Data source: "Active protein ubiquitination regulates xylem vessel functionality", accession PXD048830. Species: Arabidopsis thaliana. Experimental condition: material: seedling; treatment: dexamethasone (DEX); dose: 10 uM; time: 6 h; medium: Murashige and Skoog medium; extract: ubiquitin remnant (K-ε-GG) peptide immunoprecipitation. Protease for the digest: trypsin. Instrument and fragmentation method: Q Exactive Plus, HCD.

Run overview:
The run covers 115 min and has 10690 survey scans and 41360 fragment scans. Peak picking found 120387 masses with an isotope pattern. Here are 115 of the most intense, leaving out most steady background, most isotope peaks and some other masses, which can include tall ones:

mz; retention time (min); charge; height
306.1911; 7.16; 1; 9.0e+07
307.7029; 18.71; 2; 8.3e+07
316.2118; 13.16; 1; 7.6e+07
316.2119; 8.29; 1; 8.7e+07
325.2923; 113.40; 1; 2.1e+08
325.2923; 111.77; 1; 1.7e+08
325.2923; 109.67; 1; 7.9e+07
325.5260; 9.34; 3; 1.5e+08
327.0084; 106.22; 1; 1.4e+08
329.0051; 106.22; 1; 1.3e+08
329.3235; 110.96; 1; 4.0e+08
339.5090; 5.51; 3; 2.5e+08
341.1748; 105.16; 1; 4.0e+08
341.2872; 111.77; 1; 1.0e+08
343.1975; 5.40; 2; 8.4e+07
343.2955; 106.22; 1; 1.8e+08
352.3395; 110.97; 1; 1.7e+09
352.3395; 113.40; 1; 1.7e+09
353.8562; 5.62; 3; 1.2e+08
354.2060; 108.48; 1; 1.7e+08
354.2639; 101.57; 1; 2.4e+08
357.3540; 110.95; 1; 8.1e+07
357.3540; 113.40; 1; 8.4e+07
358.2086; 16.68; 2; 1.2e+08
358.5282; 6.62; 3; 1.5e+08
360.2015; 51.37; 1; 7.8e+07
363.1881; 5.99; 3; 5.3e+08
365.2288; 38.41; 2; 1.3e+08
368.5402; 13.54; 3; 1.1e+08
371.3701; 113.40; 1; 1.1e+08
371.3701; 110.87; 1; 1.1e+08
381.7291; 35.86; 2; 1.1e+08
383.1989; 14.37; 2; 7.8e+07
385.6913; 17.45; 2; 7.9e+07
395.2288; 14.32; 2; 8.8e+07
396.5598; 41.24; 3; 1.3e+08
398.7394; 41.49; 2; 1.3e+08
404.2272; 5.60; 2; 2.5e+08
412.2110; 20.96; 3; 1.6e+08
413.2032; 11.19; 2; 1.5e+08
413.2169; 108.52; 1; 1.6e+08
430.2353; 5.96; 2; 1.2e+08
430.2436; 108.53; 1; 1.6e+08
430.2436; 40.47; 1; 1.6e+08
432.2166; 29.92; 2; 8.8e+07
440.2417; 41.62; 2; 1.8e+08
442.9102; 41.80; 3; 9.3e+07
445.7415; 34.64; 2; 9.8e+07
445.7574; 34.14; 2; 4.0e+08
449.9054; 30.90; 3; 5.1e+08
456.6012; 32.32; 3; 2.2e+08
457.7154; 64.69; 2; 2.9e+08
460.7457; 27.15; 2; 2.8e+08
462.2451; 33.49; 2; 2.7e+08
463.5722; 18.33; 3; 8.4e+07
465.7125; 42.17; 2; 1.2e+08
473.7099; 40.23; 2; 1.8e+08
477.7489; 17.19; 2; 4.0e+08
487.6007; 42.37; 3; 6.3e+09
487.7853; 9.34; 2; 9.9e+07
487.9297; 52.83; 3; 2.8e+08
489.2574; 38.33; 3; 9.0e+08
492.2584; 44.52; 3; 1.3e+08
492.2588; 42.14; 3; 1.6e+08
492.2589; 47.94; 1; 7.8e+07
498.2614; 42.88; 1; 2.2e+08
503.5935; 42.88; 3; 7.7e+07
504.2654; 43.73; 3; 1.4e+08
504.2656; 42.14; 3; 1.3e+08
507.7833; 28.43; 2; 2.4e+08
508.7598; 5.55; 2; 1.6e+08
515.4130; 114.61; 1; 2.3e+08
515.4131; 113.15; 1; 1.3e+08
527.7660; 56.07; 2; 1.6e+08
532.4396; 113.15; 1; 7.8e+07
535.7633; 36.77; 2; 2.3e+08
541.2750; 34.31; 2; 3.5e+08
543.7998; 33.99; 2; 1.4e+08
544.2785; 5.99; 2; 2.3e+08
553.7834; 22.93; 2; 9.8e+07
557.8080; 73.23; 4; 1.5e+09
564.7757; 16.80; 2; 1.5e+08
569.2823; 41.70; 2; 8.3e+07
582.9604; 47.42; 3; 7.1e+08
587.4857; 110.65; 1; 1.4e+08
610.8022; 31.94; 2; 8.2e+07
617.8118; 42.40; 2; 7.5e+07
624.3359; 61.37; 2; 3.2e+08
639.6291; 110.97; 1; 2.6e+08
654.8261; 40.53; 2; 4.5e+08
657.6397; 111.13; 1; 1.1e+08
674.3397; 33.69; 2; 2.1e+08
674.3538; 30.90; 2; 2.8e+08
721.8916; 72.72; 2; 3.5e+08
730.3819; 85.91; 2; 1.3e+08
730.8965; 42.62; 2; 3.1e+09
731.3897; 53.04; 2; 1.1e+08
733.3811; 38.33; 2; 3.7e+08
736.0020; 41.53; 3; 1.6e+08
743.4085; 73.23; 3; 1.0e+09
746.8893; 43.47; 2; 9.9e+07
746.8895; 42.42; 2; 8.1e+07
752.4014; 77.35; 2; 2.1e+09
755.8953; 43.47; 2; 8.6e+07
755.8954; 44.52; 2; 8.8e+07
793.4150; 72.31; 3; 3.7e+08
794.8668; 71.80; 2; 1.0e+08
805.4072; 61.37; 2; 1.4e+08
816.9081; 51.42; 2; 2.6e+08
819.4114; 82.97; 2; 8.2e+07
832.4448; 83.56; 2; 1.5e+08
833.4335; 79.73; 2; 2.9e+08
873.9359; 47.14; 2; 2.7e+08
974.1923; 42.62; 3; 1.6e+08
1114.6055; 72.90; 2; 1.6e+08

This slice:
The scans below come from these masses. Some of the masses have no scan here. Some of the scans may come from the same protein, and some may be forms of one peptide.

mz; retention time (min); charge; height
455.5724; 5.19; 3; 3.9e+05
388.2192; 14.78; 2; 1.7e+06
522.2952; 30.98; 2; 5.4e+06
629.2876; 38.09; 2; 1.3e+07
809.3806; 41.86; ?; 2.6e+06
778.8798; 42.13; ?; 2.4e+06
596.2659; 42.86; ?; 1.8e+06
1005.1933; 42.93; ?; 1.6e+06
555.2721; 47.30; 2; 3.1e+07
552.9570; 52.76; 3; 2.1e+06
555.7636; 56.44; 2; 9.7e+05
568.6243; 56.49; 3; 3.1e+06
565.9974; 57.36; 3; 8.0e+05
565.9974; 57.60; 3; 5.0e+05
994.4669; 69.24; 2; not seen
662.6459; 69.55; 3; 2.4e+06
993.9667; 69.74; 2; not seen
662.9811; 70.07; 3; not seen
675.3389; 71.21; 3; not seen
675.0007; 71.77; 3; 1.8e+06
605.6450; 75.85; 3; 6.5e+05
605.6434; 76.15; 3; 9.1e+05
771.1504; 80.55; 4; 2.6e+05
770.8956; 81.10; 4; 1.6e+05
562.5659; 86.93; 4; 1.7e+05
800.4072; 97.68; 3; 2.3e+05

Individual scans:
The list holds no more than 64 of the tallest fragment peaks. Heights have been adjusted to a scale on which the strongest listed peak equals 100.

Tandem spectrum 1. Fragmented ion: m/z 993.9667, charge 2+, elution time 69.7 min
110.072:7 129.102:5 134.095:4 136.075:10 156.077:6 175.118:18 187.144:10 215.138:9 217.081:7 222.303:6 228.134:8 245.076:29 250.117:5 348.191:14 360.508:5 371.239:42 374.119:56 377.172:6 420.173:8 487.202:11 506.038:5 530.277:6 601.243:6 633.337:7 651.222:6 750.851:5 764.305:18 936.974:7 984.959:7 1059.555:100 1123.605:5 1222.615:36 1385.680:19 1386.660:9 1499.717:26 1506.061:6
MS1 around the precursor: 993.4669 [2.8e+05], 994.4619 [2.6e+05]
Peak assignments: 175.118 is y(1) | 371.239 is y(3) | 633.337 is y(5) | 1059.555 is y(8) | 530.277 is y(8)(2+) | 1222.615 is y(9) | 1385.680 is y(10) | 1499.717 is y(11) | 245.076 is b(2) | 374.119 is b(3) | 487.202 is b(4) | 601.243 is b(5) | 764.305 is b(6) | 217.081 is a(2) | 984.959 is parent-NH3(2+) | 228.134 is int(IN) | 136.075 is immonium Y
Best candidate: DEEINYYPSK(+114.04)FDPVR as its M+1 isotope (99%)

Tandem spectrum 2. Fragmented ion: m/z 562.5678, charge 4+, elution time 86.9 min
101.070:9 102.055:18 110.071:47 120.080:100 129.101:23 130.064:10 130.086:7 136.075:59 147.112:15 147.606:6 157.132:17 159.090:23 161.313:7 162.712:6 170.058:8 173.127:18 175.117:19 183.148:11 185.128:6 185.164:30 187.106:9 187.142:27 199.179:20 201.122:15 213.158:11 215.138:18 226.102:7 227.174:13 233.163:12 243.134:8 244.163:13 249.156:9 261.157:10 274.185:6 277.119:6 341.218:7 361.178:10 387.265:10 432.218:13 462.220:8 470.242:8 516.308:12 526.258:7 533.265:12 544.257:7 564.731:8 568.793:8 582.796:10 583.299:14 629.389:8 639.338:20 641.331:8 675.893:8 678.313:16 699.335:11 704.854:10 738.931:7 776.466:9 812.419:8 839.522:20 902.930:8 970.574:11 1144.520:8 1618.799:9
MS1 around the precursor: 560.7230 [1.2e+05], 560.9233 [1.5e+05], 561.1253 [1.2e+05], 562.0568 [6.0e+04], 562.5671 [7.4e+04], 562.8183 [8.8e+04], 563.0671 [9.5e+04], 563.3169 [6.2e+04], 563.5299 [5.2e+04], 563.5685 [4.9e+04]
Peak assignments: 175.117 is y(1) | 274.185 is y(2) | 387.265 is y(3) | 516.308 is y(4) | 629.389 is y(5) | 839.522 is y(7) | 970.574 is y(8) | 213.158 is b(2) | 341.218 is b(4) | 582.796 is b(11)(2+) | 639.338 is b(12)(2+) | 704.854 is b(13)(2+) | 470.242 is b(13)(3+) | 185.164 is a(2) | 102.055 is immonium E | 110.071 is immonium H | 120.080 is immonium F | 583.299 is b(11)(2+) iso1
Best candidate: IVGAHFFSPAHLMPLLEIVR (90%); or IVGAHFFSPAHIMPLLEIVR (5%)
These differ only by I and L, which have the same mass.

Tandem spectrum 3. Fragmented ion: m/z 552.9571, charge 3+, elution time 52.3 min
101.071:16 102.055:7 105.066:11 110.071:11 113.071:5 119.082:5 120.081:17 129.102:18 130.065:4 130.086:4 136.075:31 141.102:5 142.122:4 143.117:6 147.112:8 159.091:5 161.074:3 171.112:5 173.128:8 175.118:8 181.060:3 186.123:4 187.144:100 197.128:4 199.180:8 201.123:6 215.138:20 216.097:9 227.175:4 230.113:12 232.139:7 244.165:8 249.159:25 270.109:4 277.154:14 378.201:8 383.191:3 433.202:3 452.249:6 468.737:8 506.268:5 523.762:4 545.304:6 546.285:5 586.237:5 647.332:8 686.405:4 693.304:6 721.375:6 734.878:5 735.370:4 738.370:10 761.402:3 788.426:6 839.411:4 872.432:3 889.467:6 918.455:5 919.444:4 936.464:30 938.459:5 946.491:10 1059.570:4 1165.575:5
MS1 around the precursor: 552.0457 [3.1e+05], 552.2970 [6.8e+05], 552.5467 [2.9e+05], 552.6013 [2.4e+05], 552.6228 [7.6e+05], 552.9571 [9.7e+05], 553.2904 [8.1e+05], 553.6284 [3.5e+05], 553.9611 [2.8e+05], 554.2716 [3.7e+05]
Peak assignments: 175.118 is y(1) | 433.202 is y(3) | 546.285 is y(4) | 647.332 is y(5) | 889.467 is y(6) | 946.491 is y(7) | 1059.570 is y(8) | 721.375 is y(12)(2+) | 216.097 is b(2) | 101.071 is immonium Q | 102.055 is immonium E
Best candidate: SQGPDLLGK(+114.04)TIEER (90%)
Another precursor seems to contribute: TIYITQPTWGNHPK, charge 3, m/z 552.62; its peaks: 147.112 is y(1) | 215.138 is b(2) | 244.165 is y(2) | 378.201 is b(3) | 738.370 is y(6) | 839.411 is y(7) | 936.464 is y(8) | 1165.575 is y(10)

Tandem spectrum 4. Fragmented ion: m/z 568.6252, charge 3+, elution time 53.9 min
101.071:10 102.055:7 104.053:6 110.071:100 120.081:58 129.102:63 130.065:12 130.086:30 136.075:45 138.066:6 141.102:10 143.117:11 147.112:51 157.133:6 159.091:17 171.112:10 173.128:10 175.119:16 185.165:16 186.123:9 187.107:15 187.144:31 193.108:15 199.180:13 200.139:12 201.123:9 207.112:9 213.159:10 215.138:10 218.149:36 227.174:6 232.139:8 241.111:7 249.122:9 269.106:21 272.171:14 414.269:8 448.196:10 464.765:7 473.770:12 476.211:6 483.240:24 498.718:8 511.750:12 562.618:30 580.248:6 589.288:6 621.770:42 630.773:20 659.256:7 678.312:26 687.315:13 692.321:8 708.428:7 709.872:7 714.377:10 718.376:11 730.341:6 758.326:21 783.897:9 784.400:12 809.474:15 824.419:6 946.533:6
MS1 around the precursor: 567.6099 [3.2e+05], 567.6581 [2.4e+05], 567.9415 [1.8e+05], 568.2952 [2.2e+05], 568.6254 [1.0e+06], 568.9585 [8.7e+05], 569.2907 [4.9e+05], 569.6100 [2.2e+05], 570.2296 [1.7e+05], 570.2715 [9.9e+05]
Peak assignments: 147.112 is y(1) | 218.149 is y(2) | 708.428 is y(6) | 809.474 is y(7) | 946.533 is y(8) | 473.770 is y(8)(2+) | 718.376 is y(13)(2+) | 783.897 is y(14)(2+) | 269.106 is b(2) | 659.256 is b(6) | 758.326 is b(7) | 448.196 is b(8)(2+) | 498.718 is b(9)(2+) | 580.248 is b(10)(2+) | 630.773 is b(11)(2+) | 687.315 is b(12)(2+) | 129.102 is y(1)-H2O | 130.086 is y(1)-NH3 | 200.139 is y(2)-H2O | 201.123 is y(2)-NH3 | 464.765 is y(8)-H2O(2+) | 709.872 is y(13)-NH3(2+) | 621.770 is b(11)-H2O(2+) | 678.312 is b(12)-H2O(2+) | 241.111 is a(2) | 562.618 is parent-H2O(3+) | 187.144 is int(TL-CO) | 199.180 is int(LI-CO) | 215.138 is int(TL) | 227.174 is int(LI) | 102.055 is immonium E | 104.053 is immonium M | 110.071 is immonium H | 120.081 is immonium F | 136.075 is immonium Y | 784.400 is y(14)(2+) iso1
Best candidate: HMEGFGVHTYTLIAK (99%)

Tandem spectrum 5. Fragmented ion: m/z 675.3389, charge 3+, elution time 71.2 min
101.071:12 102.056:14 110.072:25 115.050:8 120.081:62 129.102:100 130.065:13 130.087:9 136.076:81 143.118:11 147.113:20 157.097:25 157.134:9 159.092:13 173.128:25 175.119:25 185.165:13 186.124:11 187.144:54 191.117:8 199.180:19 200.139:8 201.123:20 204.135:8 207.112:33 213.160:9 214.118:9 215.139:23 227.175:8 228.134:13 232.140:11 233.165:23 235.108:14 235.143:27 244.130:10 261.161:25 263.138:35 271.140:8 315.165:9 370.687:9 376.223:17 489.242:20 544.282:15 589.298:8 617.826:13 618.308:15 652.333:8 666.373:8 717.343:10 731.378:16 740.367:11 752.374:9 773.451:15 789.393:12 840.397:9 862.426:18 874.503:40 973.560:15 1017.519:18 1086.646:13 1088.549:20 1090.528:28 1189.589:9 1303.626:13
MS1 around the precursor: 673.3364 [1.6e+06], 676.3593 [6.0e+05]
Peak assignments: 175.119 is y(1) | 489.242 is y(4) | 731.378 is y(5) | 862.426 is y(6) | 1090.528 is y(8) | 1189.589 is y(9) | 1303.626 is y(10) | 652.333 is y(10)(2+) | 752.374 is y(12)(2+) | 157.097 is b(2) | 244.130 is b(3) | 129.102 is a(2) | 315.165 is int(TVN) | 101.071 is immonium Q | 102.056 is immonium E | 120.081 is immonium F
Best candidate: GVSFETVNVDLMK(+114.04)GEQR as its M+1 isotope (99%)

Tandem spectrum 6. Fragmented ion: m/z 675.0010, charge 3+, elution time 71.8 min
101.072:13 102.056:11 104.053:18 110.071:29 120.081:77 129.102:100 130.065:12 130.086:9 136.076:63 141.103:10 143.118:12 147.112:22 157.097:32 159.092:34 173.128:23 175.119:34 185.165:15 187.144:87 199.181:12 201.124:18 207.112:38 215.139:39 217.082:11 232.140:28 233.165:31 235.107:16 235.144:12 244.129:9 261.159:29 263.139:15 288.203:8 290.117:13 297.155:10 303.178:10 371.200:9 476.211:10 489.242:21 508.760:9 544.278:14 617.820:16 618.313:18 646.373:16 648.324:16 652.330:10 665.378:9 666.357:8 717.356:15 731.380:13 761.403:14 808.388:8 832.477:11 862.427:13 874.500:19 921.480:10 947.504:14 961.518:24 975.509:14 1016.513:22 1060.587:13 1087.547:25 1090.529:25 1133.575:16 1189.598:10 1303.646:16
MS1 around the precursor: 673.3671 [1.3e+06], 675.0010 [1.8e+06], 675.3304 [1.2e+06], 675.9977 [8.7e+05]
Peak assignments: 175.119 is y(1) | 303.178 is y(2) | 489.242 is y(4) | 731.380 is y(5) | 862.427 is y(6) | 975.509 is y(7) | 1090.529 is y(8) | 1189.598 is y(9) | 1303.646 is y(10) | 652.330 is y(10)(2+) | 157.097 is b(2) | 244.129 is b(3) | 808.388 is y(13)-NH3(2+) | 129.102 is a(2) | 101.072 is immonium Q | 102.056 is immonium E | 104.053 is immonium M | 120.081 is immonium F
Best candidate: GVSFETVNVDLMK(+114.04)GEQR (99%)

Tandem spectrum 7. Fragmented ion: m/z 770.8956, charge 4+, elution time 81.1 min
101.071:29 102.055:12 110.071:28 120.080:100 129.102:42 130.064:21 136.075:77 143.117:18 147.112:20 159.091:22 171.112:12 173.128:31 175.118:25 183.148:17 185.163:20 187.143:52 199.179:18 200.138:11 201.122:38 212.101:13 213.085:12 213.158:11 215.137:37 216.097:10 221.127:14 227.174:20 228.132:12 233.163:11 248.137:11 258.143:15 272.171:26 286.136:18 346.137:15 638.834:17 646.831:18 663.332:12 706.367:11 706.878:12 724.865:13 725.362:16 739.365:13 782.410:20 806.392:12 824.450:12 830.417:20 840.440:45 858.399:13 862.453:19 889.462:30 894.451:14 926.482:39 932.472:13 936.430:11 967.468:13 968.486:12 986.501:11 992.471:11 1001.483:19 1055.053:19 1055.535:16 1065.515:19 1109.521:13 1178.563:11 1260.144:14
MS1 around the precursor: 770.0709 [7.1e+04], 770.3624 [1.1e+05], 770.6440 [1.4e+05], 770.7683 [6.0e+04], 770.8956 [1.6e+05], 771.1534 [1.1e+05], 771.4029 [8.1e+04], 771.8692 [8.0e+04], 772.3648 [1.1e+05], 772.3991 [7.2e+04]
Peak assignments: 175.118 is y(1) | 894.451 is y(6) | 1109.521 is y(8) | 724.865 is y(10)(2+) | 830.417 is y(12)(2+) | 1055.053 is y(16)(2+) | 1260.144 is y(20)(2+) | 840.440 is y(20)(3+) | 889.462 is y(21)(3+) | 286.136 is b(3) | 646.831 is b(12)(2+) | 258.143 is a(3) | 101.071 is immonium Q | 102.055 is immonium E | 110.071 is immonium H | 120.080 is immonium F | 136.075 is immonium Y | 159.091 is immonium W | 725.362 is y(10)(2+) iso1
Best candidate: DGIQFPDVVHALKPNPK(+114.04)TNIQEYWR as its M+1 isotope (40%); or DGIQ(+0.98)FPDVVHALKPNPK(+114.04)TNIQEYWR (20%); or DGIQFPDVVHALKPN(+0.98)PK(+114.04)TNIQEYWR (10%)
Deamidation and a 13C precursor both add about 1 Da.

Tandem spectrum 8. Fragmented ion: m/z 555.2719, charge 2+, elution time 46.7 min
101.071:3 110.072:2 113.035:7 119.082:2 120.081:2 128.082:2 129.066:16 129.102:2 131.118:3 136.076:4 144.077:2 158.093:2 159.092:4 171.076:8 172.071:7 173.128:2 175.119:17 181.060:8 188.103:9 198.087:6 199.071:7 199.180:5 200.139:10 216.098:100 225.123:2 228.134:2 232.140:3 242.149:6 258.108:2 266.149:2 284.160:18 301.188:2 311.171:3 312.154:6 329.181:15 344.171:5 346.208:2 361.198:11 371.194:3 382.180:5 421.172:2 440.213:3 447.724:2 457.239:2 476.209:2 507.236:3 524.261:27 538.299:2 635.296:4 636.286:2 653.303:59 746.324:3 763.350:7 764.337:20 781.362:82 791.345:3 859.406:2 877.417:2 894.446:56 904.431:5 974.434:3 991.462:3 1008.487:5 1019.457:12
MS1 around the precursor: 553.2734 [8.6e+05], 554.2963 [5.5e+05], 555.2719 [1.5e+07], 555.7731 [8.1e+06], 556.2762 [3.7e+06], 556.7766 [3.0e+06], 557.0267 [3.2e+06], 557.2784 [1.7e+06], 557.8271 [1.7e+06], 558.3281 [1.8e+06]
Peak assignments: 175.119 is y(1) | 361.198 is y(2) | 524.261 is y(3) | 653.303 is y(4) | 781.362 is y(5) | 894.446 is y(6) | 447.724 is y(6)(2+) | 1008.487 is y(7) | 216.098 is b(2) | 329.181 is b(3) | 457.239 is b(4) | 158.093 is y(1)-NH3 | 344.171 is y(2)-NH3 | 507.236 is y(3)-NH3 | 635.296 is y(4)-H2O | 763.350 is y(5)-H2O | 764.337 is y(5)-NH3 | 382.180 is y(5)-H2O(2+) | 877.417 is y(6)-NH3 | 991.462 is y(7)-NH3 | 198.087 is b(2)-H2O | 199.071 is b(2)-NH3 | 311.171 is b(3)-H2O | 312.154 is b(3)-NH3 | 440.213 is b(4)-NH3 | 188.103 is a(2) | 301.188 is a(3) | 200.139 is int(NI-CO) | 228.134 is int(NI) | 242.149 is int(IQ) | 258.108 is int(QE) | 371.194 is int(IQE) | 421.172 is int(QEY) | 101.071 is immonium Q | 136.076 is immonium Y | 159.092 is immonium W
Best candidate: TNIQEYWR (99%)

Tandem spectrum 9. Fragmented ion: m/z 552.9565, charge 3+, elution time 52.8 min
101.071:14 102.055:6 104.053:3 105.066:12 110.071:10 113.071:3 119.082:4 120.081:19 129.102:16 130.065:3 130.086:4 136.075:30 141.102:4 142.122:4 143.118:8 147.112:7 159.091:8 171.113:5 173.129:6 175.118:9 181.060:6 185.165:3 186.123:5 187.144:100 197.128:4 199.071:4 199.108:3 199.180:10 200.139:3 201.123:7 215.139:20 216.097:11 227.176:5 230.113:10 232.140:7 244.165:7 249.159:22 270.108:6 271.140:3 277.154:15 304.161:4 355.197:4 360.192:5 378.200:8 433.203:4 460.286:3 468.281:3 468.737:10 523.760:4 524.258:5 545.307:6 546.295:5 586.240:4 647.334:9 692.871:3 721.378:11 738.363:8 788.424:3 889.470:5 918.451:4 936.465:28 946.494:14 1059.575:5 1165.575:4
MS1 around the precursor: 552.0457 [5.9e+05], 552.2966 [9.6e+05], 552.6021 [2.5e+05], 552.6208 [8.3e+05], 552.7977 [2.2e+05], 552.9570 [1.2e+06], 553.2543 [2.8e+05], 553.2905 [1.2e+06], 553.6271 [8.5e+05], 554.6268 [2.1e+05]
The same precursor as scan 3. The peaks in common include that scan's b(2), y(1), y(3), y(5), y(6), y(7), y(8) and y(12)(2+).
Peak assignments: 175.118 is y(1) | 304.161 is y(2) | 433.203 is y(3) | 647.334 is y(5) | 889.470 is y(6) | 946.494 is y(7) | 1059.575 is y(8) | 692.871 is y(11)(2+) | 721.378 is y(12)(2+) | 216.097 is b(2) | 199.071 is b(2)-NH3 | 101.071 is immonium Q | 102.055 is immonium E
Best candidate: SQGPDLLGK(+114.04)TIEER (90%)

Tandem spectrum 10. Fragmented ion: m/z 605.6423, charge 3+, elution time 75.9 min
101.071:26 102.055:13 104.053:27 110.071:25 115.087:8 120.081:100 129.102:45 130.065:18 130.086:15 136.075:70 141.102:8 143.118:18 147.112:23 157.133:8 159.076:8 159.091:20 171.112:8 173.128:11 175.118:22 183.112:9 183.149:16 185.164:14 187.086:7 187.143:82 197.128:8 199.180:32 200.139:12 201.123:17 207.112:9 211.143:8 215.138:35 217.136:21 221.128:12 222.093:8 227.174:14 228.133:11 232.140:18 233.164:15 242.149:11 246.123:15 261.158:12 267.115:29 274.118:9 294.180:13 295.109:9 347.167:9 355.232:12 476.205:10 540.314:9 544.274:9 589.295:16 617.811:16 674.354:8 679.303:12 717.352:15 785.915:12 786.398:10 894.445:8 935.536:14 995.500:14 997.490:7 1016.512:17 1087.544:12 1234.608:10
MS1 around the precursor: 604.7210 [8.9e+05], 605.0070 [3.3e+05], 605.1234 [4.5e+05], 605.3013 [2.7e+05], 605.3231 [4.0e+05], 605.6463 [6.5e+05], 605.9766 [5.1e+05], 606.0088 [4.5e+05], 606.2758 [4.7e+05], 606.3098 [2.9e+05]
Peak assignments: 147.112 is y(1) | 294.180 is y(2) | 197.128 is y(3)(2+) | 540.314 is y(4) | 935.536 is y(8) | 295.109 is b(2) | 129.102 is y(1)-H2O | 130.086 is y(1)-NH3 | 267.115 is a(2) | 102.055 is immonium E | 104.053 is immonium M | 120.081 is immonium F | 136.075 is immonium Y
Best candidate: MYEVK(+114.04)DPNAIFVFK (90%)

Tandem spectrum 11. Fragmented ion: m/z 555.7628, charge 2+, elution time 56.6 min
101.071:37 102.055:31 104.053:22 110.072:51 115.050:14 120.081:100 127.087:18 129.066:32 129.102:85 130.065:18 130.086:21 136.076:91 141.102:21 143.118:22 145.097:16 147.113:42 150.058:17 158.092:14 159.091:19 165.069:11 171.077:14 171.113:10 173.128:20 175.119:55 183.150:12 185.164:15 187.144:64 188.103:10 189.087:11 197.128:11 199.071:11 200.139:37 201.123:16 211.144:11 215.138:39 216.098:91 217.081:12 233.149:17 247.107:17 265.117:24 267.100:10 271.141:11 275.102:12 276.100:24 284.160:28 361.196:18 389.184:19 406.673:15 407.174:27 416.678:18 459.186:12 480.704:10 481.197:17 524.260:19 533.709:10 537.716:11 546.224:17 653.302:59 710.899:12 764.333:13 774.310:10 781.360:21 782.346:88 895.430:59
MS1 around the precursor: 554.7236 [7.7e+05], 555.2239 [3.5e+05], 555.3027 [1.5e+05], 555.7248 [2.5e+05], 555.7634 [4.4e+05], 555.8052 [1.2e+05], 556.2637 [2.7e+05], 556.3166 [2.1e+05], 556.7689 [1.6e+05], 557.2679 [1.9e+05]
Against scan 8, the neutral mass is about 0.98 Da heavier. The peaks in common include that scan's b(2), y(1), y(2), y(3) and y(4). Shifted by that mass: that scan's y(5) to 782.346, y(6) to 895.430.
Peak assignments: 175.119 is y(1) | 361.196 is y(2) | 524.260 is y(3) | 653.302 is y(4) | 782.346 is y(5) | 895.430 is y(6) | 216.098 is b(2) | 158.092 is y(1)-NH3 | 764.333 is y(5)-H2O | 199.071 is b(2)-NH3 | 188.103 is a(2) | 102.055 is immonium E | 136.076 is immonium Y | 159.091 is immonium W
Best candidate: TNIQ(+0.98)EYWR (98%)

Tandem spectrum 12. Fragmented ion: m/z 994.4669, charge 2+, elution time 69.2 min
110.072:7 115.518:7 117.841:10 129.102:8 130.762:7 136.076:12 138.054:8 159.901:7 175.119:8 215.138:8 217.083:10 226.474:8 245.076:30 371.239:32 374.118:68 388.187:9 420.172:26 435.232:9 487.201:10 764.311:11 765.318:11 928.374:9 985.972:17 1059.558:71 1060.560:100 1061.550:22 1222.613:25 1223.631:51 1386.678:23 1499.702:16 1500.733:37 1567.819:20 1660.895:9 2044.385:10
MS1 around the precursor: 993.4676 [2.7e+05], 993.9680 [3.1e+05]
Peak assignments: 175.119 is y(1) | 371.239 is y(3) | 1059.558 is y(8) | 1222.613 is y(9) | 1499.702 is y(11) | 245.076 is b(2) | 374.118 is b(3) | 487.201 is b(4) | 764.311 is b(6) | 217.083 is a(2) | 136.076 is immonium Y | 765.318 is b(6) iso1 | 1060.560 is y(8) iso1
Best candidate: DEEINYYPSK(+114.04)FDPVR as its M+2 isotope (99%)

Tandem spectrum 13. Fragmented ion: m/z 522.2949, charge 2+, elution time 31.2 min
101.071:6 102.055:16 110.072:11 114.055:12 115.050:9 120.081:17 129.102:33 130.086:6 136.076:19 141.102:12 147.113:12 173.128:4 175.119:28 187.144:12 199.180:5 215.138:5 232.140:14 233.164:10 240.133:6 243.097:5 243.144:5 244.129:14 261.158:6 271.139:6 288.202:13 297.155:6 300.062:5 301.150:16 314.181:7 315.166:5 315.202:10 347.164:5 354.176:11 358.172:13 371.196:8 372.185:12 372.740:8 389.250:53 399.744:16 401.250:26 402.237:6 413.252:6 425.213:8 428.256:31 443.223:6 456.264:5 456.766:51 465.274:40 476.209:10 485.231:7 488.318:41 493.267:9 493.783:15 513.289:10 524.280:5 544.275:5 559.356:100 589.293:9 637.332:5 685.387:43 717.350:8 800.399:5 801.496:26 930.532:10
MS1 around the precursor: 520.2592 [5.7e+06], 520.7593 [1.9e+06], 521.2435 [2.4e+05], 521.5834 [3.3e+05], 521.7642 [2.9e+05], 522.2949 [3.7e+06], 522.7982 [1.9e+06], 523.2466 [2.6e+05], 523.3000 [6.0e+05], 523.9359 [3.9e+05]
Peak assignments: 175.119 is y(1) | 288.202 is y(2) | 389.250 is y(3) | 488.318 is y(4) | 559.356 is y(5) | 801.496 is y(6) | 401.250 is y(6)(2+) | 930.532 is y(7) | 114.055 is b(1) | 243.097 is b(2) | 485.231 is b(3) | 456.766 is y(7)-H2O(2+) | 637.332 is b(5)-H2O | 513.289 is parent-H2O(2+) | 187.144 is int(TI-CO) | 215.138 is int(TI) | 314.181 is int(K(+114.04)A) | 354.176 is int(EK(+114.04)-H2O) | 372.185 is int(EK(+114.04)) | 413.252 is int(K(+114.04)AV) | 425.213 is int(EK(+114.04)A-H2O) | 443.223 is int(EK(+114.04)A) | 102.055 is immonium E
Best candidate: (+42.01)-AEK(+114.04)AVTIR (99%)

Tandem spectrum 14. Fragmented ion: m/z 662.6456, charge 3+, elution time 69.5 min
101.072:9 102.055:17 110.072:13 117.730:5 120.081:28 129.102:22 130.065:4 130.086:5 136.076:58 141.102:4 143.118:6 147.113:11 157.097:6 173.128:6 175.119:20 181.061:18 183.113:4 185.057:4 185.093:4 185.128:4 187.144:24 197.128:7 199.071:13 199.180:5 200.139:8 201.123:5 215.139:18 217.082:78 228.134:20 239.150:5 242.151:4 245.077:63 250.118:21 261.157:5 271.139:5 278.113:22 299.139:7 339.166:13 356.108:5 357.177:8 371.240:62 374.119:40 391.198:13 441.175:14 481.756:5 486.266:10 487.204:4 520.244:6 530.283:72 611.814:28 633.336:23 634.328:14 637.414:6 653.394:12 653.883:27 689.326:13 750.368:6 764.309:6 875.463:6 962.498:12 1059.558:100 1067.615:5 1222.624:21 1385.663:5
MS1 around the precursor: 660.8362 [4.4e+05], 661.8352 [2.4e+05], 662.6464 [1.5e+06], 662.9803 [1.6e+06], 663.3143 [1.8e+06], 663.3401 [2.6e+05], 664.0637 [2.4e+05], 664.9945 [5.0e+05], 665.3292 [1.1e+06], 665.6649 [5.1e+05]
Peak assignments: 175.119 is y(1) | 371.240 is y(3) | 486.266 is y(4) | 633.336 is y(5) | 962.498 is y(7) | 481.756 is y(7)(2+) | 1059.558 is y(8) | 530.283 is y(8)(2+) | 1222.624 is y(9) | 611.814 is y(9)(2+) | 750.368 is y(11)(2+) | 245.077 is b(2) | 374.119 is b(3) | 487.204 is b(4) | 764.309 is b(6) | 356.108 is b(3)-H2O | 217.082 is a(2) | 157.097 is int(PS-CO) | 185.093 is int(PS) | 197.128 is int(PV) | 200.139 is int(IN-CO) | 228.134 is int(IN) | 250.118 is int(NY-CO) | 278.113 is int(NY) | 339.166 is int(EIN-H2O) | 357.177 is int(EIN) | 391.198 is int(INY) | 441.175 is int(NYY) | 520.244 is int(EINY) | 689.326 is int(PSK(+114.04)FD) | 102.055 is immonium E | 120.081 is immonium F | 136.076 is immonium Y
Best candidate: DEEINYYPSK(+114.04)FDPVR (99%)

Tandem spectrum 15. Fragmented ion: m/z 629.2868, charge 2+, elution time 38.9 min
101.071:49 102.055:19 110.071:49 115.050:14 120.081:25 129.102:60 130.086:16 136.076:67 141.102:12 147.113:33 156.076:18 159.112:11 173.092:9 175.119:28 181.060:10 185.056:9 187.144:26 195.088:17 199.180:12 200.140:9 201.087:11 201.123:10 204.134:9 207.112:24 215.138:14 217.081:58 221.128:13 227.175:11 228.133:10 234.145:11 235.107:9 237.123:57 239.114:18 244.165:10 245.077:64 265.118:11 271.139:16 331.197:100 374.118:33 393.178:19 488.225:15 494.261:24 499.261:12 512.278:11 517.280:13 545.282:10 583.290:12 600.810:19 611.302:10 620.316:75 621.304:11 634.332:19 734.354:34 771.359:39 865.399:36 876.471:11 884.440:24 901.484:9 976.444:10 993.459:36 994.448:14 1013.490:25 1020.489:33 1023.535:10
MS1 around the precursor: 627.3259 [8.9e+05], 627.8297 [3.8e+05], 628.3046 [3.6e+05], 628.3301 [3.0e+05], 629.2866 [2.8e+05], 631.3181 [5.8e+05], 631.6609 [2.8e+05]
Relative to scan 14, the neutral mass is about 728.36 Da lighter. The peaks in common include scan 14's b(2) and b(3). Shifted by that mass: scan 14's y(7) to 234.145 (y(2) here), y(8) to 331.197 (y(3) here), y(9) to 494.261 (y(4) here).
Peak assignments: 147.113 is y(1) | 234.145 is y(2) | 331.197 is y(3) | 494.261 is y(4) | 771.359 is y(6) | 884.440 is y(7) | 1013.490 is y(8) | 245.077 is b(2) | 374.118 is b(3) | 129.102 is y(1)-H2O | 130.086 is y(1)-NH3 | 217.081 is a(2) | 102.055 is immonium E | 136.076 is immonium Y
Best candidate: DEEINYYPSK (95%)
Another precursor seems to contribute: TYQMNPANYR, charge 2, m/z 629.29; its peaks: 175.119 is y(1) | 265.118 is b(2) | 393.178 is b(3) | 620.316 is y(5) | 734.354 is y(6) | 865.399 is y(7) | 993.459 is y(8)

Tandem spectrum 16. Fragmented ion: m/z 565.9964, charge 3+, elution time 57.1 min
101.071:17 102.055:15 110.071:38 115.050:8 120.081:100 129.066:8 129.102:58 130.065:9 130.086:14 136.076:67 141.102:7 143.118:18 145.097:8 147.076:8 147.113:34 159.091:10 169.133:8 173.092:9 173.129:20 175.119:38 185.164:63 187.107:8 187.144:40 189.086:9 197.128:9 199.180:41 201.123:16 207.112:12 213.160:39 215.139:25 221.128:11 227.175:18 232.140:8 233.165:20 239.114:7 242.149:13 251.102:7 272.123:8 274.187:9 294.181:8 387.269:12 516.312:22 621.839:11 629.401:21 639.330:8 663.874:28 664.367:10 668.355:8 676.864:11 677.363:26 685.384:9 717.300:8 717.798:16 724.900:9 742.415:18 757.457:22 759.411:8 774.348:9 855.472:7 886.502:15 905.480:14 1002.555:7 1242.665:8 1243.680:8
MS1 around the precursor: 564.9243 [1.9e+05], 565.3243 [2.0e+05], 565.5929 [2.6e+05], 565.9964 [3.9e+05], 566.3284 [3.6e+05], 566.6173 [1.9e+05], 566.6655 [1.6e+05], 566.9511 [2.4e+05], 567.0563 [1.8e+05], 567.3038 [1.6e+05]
Peak assignments: 175.119 is y(1) | 274.187 is y(2) | 387.269 is y(3) | 516.312 is y(4) | 629.401 is y(5) | 757.457 is y(6) | 886.502 is y(7) | 1242.665 is y(9) | 621.839 is y(9)(2+) | 742.415 is y(11)(2+) | 213.160 is b(2) | 676.864 is y(10)-H2O(2+) | 677.363 is y(10)-NH3(2+) | 185.164 is a(2) | 101.071 is immonium Q | 102.055 is immonium E
Best candidate: VLIQNK(+114.04)EQLELVR (99%)

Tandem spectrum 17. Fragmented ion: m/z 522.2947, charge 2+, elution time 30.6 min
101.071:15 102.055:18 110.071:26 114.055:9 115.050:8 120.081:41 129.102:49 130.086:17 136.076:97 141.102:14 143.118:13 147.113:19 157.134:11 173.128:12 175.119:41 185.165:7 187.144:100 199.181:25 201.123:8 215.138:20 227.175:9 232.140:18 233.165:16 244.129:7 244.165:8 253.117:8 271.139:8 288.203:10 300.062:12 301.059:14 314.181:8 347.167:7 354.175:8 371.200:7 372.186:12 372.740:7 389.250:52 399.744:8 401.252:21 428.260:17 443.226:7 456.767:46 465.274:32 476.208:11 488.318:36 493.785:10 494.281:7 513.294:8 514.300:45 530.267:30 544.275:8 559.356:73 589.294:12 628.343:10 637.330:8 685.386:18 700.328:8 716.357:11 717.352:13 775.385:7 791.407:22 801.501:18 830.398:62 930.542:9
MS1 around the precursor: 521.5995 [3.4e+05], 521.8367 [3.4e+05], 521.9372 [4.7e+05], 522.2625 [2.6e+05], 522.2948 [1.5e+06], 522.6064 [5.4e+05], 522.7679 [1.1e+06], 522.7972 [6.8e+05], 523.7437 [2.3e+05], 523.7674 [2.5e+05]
The same precursor as scan 13. The peaks in common include that scan's y(1), y(2), y(3), y(4), y(5), y(6), y(6)(2+) and y(7).
Peak assignments: 175.119 is y(1) | 288.203 is y(2) | 389.250 is y(3) | 488.318 is y(4) | 559.356 is y(5) | 801.501 is y(6) | 401.252 is y(6)(2+) | 930.542 is y(7) | 114.055 is b(1) | 456.767 is y(7)-H2O(2+) | 637.330 is b(5)-H2O | 513.294 is parent-H2O(2+) | 443.226 is int(EK(+114.04)A) | 514.300 is int(K(+114.04)AVT) | 102.055 is immonium E
Best candidate: (+42.01)-AEK(+114.04)AVTIR (99%)

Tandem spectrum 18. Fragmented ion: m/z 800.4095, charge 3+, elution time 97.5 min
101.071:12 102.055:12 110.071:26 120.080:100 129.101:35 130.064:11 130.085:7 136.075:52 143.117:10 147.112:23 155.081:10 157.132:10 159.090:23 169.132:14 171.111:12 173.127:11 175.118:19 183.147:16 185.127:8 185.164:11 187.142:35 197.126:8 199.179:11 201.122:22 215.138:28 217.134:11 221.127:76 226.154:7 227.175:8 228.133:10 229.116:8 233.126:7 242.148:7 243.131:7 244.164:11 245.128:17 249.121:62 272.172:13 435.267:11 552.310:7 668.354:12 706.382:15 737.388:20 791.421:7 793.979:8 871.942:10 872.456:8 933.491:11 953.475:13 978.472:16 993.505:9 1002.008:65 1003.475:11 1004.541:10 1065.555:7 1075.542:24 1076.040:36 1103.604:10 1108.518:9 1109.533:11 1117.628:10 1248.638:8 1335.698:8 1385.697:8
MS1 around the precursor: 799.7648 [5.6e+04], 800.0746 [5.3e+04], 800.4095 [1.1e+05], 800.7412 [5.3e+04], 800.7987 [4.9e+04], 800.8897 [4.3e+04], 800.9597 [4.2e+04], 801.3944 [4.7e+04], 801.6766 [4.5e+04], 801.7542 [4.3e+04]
Peak assignments: 175.118 is y(1) | 435.267 is y(3) | 706.382 is y(6) | 1004.541 is y(9) | 1117.628 is y(10) | 871.942 is y(16)(2+) | 953.475 is y(17)(2+) | 1002.008 is y(18)(2+) | 1075.542 is y(19)(2+) | 249.121 is b(2) | 221.127 is a(2) | 143.117 is int(LG-CO) | 157.132 is int(LA-CO) | 171.111 is int(LG) | 185.127 is int(LA) | 201.122 is int(DL-CO) | 228.133 is int(NL) | 229.116 is int(DL) | 245.128 is int(FP) | 101.071 is immonium Q | 110.071 is immonium H | 120.080 is immonium F | 136.075 is immonium Y | 1076.040 is y(19)(2+) iso1
Best candidate: TFFPYSQAAHMLANLGVDLFR as its M+1 isotope (90%)

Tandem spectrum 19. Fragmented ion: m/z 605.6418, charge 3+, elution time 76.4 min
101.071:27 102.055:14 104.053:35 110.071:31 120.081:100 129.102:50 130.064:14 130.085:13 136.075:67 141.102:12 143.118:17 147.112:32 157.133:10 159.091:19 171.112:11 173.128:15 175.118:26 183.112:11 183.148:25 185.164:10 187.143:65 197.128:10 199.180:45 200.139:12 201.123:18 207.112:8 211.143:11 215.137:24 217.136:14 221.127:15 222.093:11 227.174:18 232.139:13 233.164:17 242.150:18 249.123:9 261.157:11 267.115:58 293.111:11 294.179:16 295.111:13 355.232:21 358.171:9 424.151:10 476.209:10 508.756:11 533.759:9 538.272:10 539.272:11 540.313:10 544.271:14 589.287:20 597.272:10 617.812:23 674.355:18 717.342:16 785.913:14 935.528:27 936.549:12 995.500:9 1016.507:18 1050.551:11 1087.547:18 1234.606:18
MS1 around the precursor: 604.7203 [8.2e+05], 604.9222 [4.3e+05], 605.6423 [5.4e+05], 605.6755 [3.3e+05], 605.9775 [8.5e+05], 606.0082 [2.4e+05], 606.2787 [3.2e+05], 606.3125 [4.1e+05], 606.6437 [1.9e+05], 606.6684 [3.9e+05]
The same precursor as scan 10. Shared peaks include scan 10's b(2), y(1), y(2), y(3)(2+), y(4) and y(8).
Peak assignments: 147.112 is y(1) | 294.179 is y(2) | 197.128 is y(3)(2+) | 540.313 is y(4) | 935.528 is y(8) | 1050.551 is y(9) | 295.111 is b(2) | 424.151 is b(3) | 129.102 is y(1)-H2O | 130.085 is y(1)-NH3 | 267.115 is a(2) | 102.055 is immonium E | 104.053 is immonium M | 120.081 is immonium F | 136.075 is immonium Y
Best candidate: MYEVK(+114.04)DPNAIFVFK (99%)

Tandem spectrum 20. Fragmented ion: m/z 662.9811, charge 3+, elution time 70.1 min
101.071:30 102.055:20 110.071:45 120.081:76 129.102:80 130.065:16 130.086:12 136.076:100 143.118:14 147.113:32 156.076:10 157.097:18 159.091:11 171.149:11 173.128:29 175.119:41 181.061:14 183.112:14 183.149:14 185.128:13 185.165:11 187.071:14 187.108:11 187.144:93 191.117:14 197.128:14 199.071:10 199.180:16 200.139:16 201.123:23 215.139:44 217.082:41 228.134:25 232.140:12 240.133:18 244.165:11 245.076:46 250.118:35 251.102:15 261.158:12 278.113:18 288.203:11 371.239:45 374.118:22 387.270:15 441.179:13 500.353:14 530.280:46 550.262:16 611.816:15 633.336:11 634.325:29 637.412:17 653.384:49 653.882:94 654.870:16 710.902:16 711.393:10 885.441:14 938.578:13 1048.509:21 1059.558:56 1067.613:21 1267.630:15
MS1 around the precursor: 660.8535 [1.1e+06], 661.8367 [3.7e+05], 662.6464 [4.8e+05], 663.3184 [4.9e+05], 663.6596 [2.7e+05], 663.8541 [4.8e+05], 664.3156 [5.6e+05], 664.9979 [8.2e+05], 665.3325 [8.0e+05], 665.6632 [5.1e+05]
Peak assignments: 175.119 is y(1) | 371.239 is y(3) | 633.336 is y(5) | 1059.558 is y(8) | 530.280 is y(8)(2+) | 611.816 is y(9)(2+) | 245.076 is b(2) | 374.118 is b(3) | 217.082 is a(2) | 441.179 is int(NYY) | 102.055 is immonium E | 120.081 is immonium F | 136.076 is immonium Y
Best candidate: DEEINYYPSK(+114.04)FDPVR as its M+1 isotope (98%)

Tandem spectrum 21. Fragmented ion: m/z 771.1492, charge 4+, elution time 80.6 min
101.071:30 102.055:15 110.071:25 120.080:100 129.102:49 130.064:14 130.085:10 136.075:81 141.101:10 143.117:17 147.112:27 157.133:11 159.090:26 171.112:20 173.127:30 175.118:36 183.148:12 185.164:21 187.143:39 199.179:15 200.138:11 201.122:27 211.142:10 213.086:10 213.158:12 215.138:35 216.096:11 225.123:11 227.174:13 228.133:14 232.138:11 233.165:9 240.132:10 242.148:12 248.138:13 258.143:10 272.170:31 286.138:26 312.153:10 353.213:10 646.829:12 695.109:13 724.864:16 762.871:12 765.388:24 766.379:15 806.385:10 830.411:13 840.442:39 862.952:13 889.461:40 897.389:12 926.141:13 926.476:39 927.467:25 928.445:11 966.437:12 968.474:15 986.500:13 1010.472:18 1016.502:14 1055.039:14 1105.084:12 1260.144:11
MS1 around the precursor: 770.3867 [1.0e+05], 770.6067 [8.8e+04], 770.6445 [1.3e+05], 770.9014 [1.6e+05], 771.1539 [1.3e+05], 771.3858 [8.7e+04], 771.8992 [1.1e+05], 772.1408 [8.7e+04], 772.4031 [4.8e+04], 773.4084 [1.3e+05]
Peak assignments: 175.118 is y(1) | 724.864 is y(10)(2+) | 830.411 is y(12)(2+) | 1055.039 is y(16)(2+) | 1260.144 is y(20)(2+) | 840.442 is y(20)(3+) | 889.461 is y(21)(3+) | 286.138 is b(3) | 646.829 is b(12)(2+) | 258.143 is a(3) | 766.379 is parent-NH3(4+) | 312.153 is int(PDV) | 101.071 is immonium Q | 102.055 is immonium E | 110.071 is immonium H | 120.080 is immonium F | 136.075 is immonium Y | 159.090 is immonium W
Best candidate: DGIQFPDVVHALKPNPK(+114.04)TNIQEYWR as its M+2 isotope (55%)

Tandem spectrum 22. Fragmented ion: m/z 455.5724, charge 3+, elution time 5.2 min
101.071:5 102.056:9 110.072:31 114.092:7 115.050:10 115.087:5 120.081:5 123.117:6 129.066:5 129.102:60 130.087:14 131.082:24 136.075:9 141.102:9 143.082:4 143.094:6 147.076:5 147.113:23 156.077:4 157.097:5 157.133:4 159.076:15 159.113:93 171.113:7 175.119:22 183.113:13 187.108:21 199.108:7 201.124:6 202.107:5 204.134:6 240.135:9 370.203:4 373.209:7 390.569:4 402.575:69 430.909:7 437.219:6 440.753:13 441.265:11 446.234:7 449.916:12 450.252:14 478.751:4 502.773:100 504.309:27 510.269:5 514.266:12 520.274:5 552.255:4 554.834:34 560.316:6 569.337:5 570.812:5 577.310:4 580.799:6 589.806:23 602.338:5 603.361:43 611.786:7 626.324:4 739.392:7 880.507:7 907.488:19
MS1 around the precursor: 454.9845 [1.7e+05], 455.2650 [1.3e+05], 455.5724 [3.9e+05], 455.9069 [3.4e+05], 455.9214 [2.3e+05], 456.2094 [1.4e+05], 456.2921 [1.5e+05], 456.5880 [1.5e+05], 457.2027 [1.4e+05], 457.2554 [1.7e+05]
Peak assignments: 175.119 is y(1) | 602.338 is y(4) | 739.392 is y(5) | 370.203 is y(5)(2+) | 907.488 is y(7) | 502.773 is y(8)(2+) | 589.806 is y(10)(2+) | 187.108 is b(2) | 580.799 is y(10)-H2O(2+) | 159.113 is a(2) | 110.072 is immonium H
Best candidate: SVSSPPAHK(+114.04)ANR (99%)

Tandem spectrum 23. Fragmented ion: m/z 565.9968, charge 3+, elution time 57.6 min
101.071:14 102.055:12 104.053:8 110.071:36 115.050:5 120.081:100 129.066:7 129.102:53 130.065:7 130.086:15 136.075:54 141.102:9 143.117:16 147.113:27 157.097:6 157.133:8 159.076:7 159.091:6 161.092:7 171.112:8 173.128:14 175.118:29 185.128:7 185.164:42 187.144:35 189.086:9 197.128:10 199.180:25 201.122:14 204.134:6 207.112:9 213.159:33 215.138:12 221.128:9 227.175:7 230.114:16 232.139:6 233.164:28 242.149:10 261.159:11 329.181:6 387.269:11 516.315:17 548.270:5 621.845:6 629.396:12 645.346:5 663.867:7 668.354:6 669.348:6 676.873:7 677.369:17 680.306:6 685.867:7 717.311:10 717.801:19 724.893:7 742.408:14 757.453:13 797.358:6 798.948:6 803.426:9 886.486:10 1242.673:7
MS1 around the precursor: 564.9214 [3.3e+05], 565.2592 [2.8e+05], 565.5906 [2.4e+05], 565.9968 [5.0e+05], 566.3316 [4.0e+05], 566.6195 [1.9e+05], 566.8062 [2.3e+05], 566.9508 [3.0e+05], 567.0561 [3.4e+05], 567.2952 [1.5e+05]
The same precursor as scan 16. Recurring here: scan 16's y(3), y(4), y(5), y(6), y(7), y(9), y(9)(2+) and y(11)(2+).
Peak assignments: 175.118 is y(1) | 387.269 is y(3) | 516.315 is y(4) | 629.396 is y(5) | 757.453 is y(6) | 886.486 is y(7) | 1242.673 is y(9) | 621.845 is y(9)(2+) | 685.867 is y(10)(2+) | 742.408 is y(11)(2+) | 798.948 is y(12)(2+) | 213.159 is b(2) | 676.873 is y(10)-H2O(2+) | 677.369 is y(10)-NH3(2+) | 185.164 is a(2) | 101.071 is immonium Q | 102.055 is immonium E
Best candidate: VLIQNK(+114.04)EQLELVR (99%)

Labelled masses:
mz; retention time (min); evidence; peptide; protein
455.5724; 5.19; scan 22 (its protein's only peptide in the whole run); SVSSPPAHK(+114.04)ANR; Uncharacterized protein (A0A178WKX4) (rests on one peptide)
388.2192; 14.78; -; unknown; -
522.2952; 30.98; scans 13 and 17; (+42.01)-AEK(+114.04)AVTIR; RPS24A (or a close relative)
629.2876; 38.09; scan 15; DEEINYYPSK; CAT3
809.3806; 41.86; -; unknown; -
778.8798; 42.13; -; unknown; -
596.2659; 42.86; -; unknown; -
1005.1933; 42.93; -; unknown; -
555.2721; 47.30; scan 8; TNIQEYWR; CAT3
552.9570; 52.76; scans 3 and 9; SQGPDLLGK(+114.04)TIEER; GSTF10
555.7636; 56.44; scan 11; TNIQ(+0.98)EYWR; CAT3
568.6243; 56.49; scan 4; HMEGFGVHTYTLIAK; CAT3
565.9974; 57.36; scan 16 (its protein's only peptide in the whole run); VLIQNK(+114.04)EQLELVR; non-specific serine/threonine protein kinase (A0A178UQ32) (rests on one peptide)
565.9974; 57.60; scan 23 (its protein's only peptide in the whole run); VLIQNK(+114.04)EQLELVR; non-specific serine/threonine protein kinase (A0A178UQ32) (rests on one peptide)
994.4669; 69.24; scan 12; DEEINYYPSK(+114.04)FDPVR as its M+2 isotope; CAT3
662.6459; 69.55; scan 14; DEEINYYPSK(+114.04)FDPVR; CAT3
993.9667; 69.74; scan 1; DEEINYYPSK(+114.04)FDPVR as its M+1 isotope; CAT3
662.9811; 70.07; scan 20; DEEINYYPSK(+114.04)FDPVR as its M+1 isotope; CAT3
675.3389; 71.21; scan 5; GVSFETVNVDLMK(+114.04)GEQR as its M+1 isotope; GSTF10
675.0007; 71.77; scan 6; GVSFETVNVDLMK(+114.04)GEQR; GSTF10
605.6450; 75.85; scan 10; MYEVK(+114.04)DPNAIFVFK; RPS24A
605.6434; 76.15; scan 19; MYEVK(+114.04)DPNAIFVFK; RPS24A
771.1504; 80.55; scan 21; DGIQFPDVVHALKPNPK(+114.04)TNIQEYWR as its M+2 isotope (uncertain); CAT3, if the peptide is right
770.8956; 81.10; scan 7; DGIQFPDVVHALKPNPK(+114.04)TNIQEYWR as its M+1 isotope (only a guess); CAT3, if the peptide is right
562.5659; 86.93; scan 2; IVGAHFFSPAHLMPLLEIVR; AIM1 (or a close relative)
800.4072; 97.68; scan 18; TFFPYSQAAHMLANLGVDLFR as its M+1 isotope; AIM1

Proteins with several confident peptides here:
- Scans 1, 4, 8, 11, 12, 14, 15 and 20: 4 peptides of Catalase-3 (CAT3, Q42547). These scans cover residues 164-171, 201-215 and 387-401 of its 492 residues. Scans 7 and 21 may belong here too.
- Scans 2 and 18: 2 peptides of Peroxisomal fatty acid beta-oxidation multifunctional protein AIM1 (AIM1, Q9ZPI6). These scans cover residues 442-461 and 498-518 of its 721 residues. 1 of the peptides could also come from a close relative.
- Scans 3, 5, 6 and 9: 2 peptides of Glutathione S-transferase F10 (GSTF10, P42761). These scans cover residues 24-40 and 79-92 of its 215 residues.
- Scans 10, 13, 17 and 19: 2 peptides of Small ribosomal subunit protein eS24z (RPS24A, Q9SS17). These scans cover residues 2-9 and 48-61 of its 133 residues. 1 of the peptides could also come from a close relative.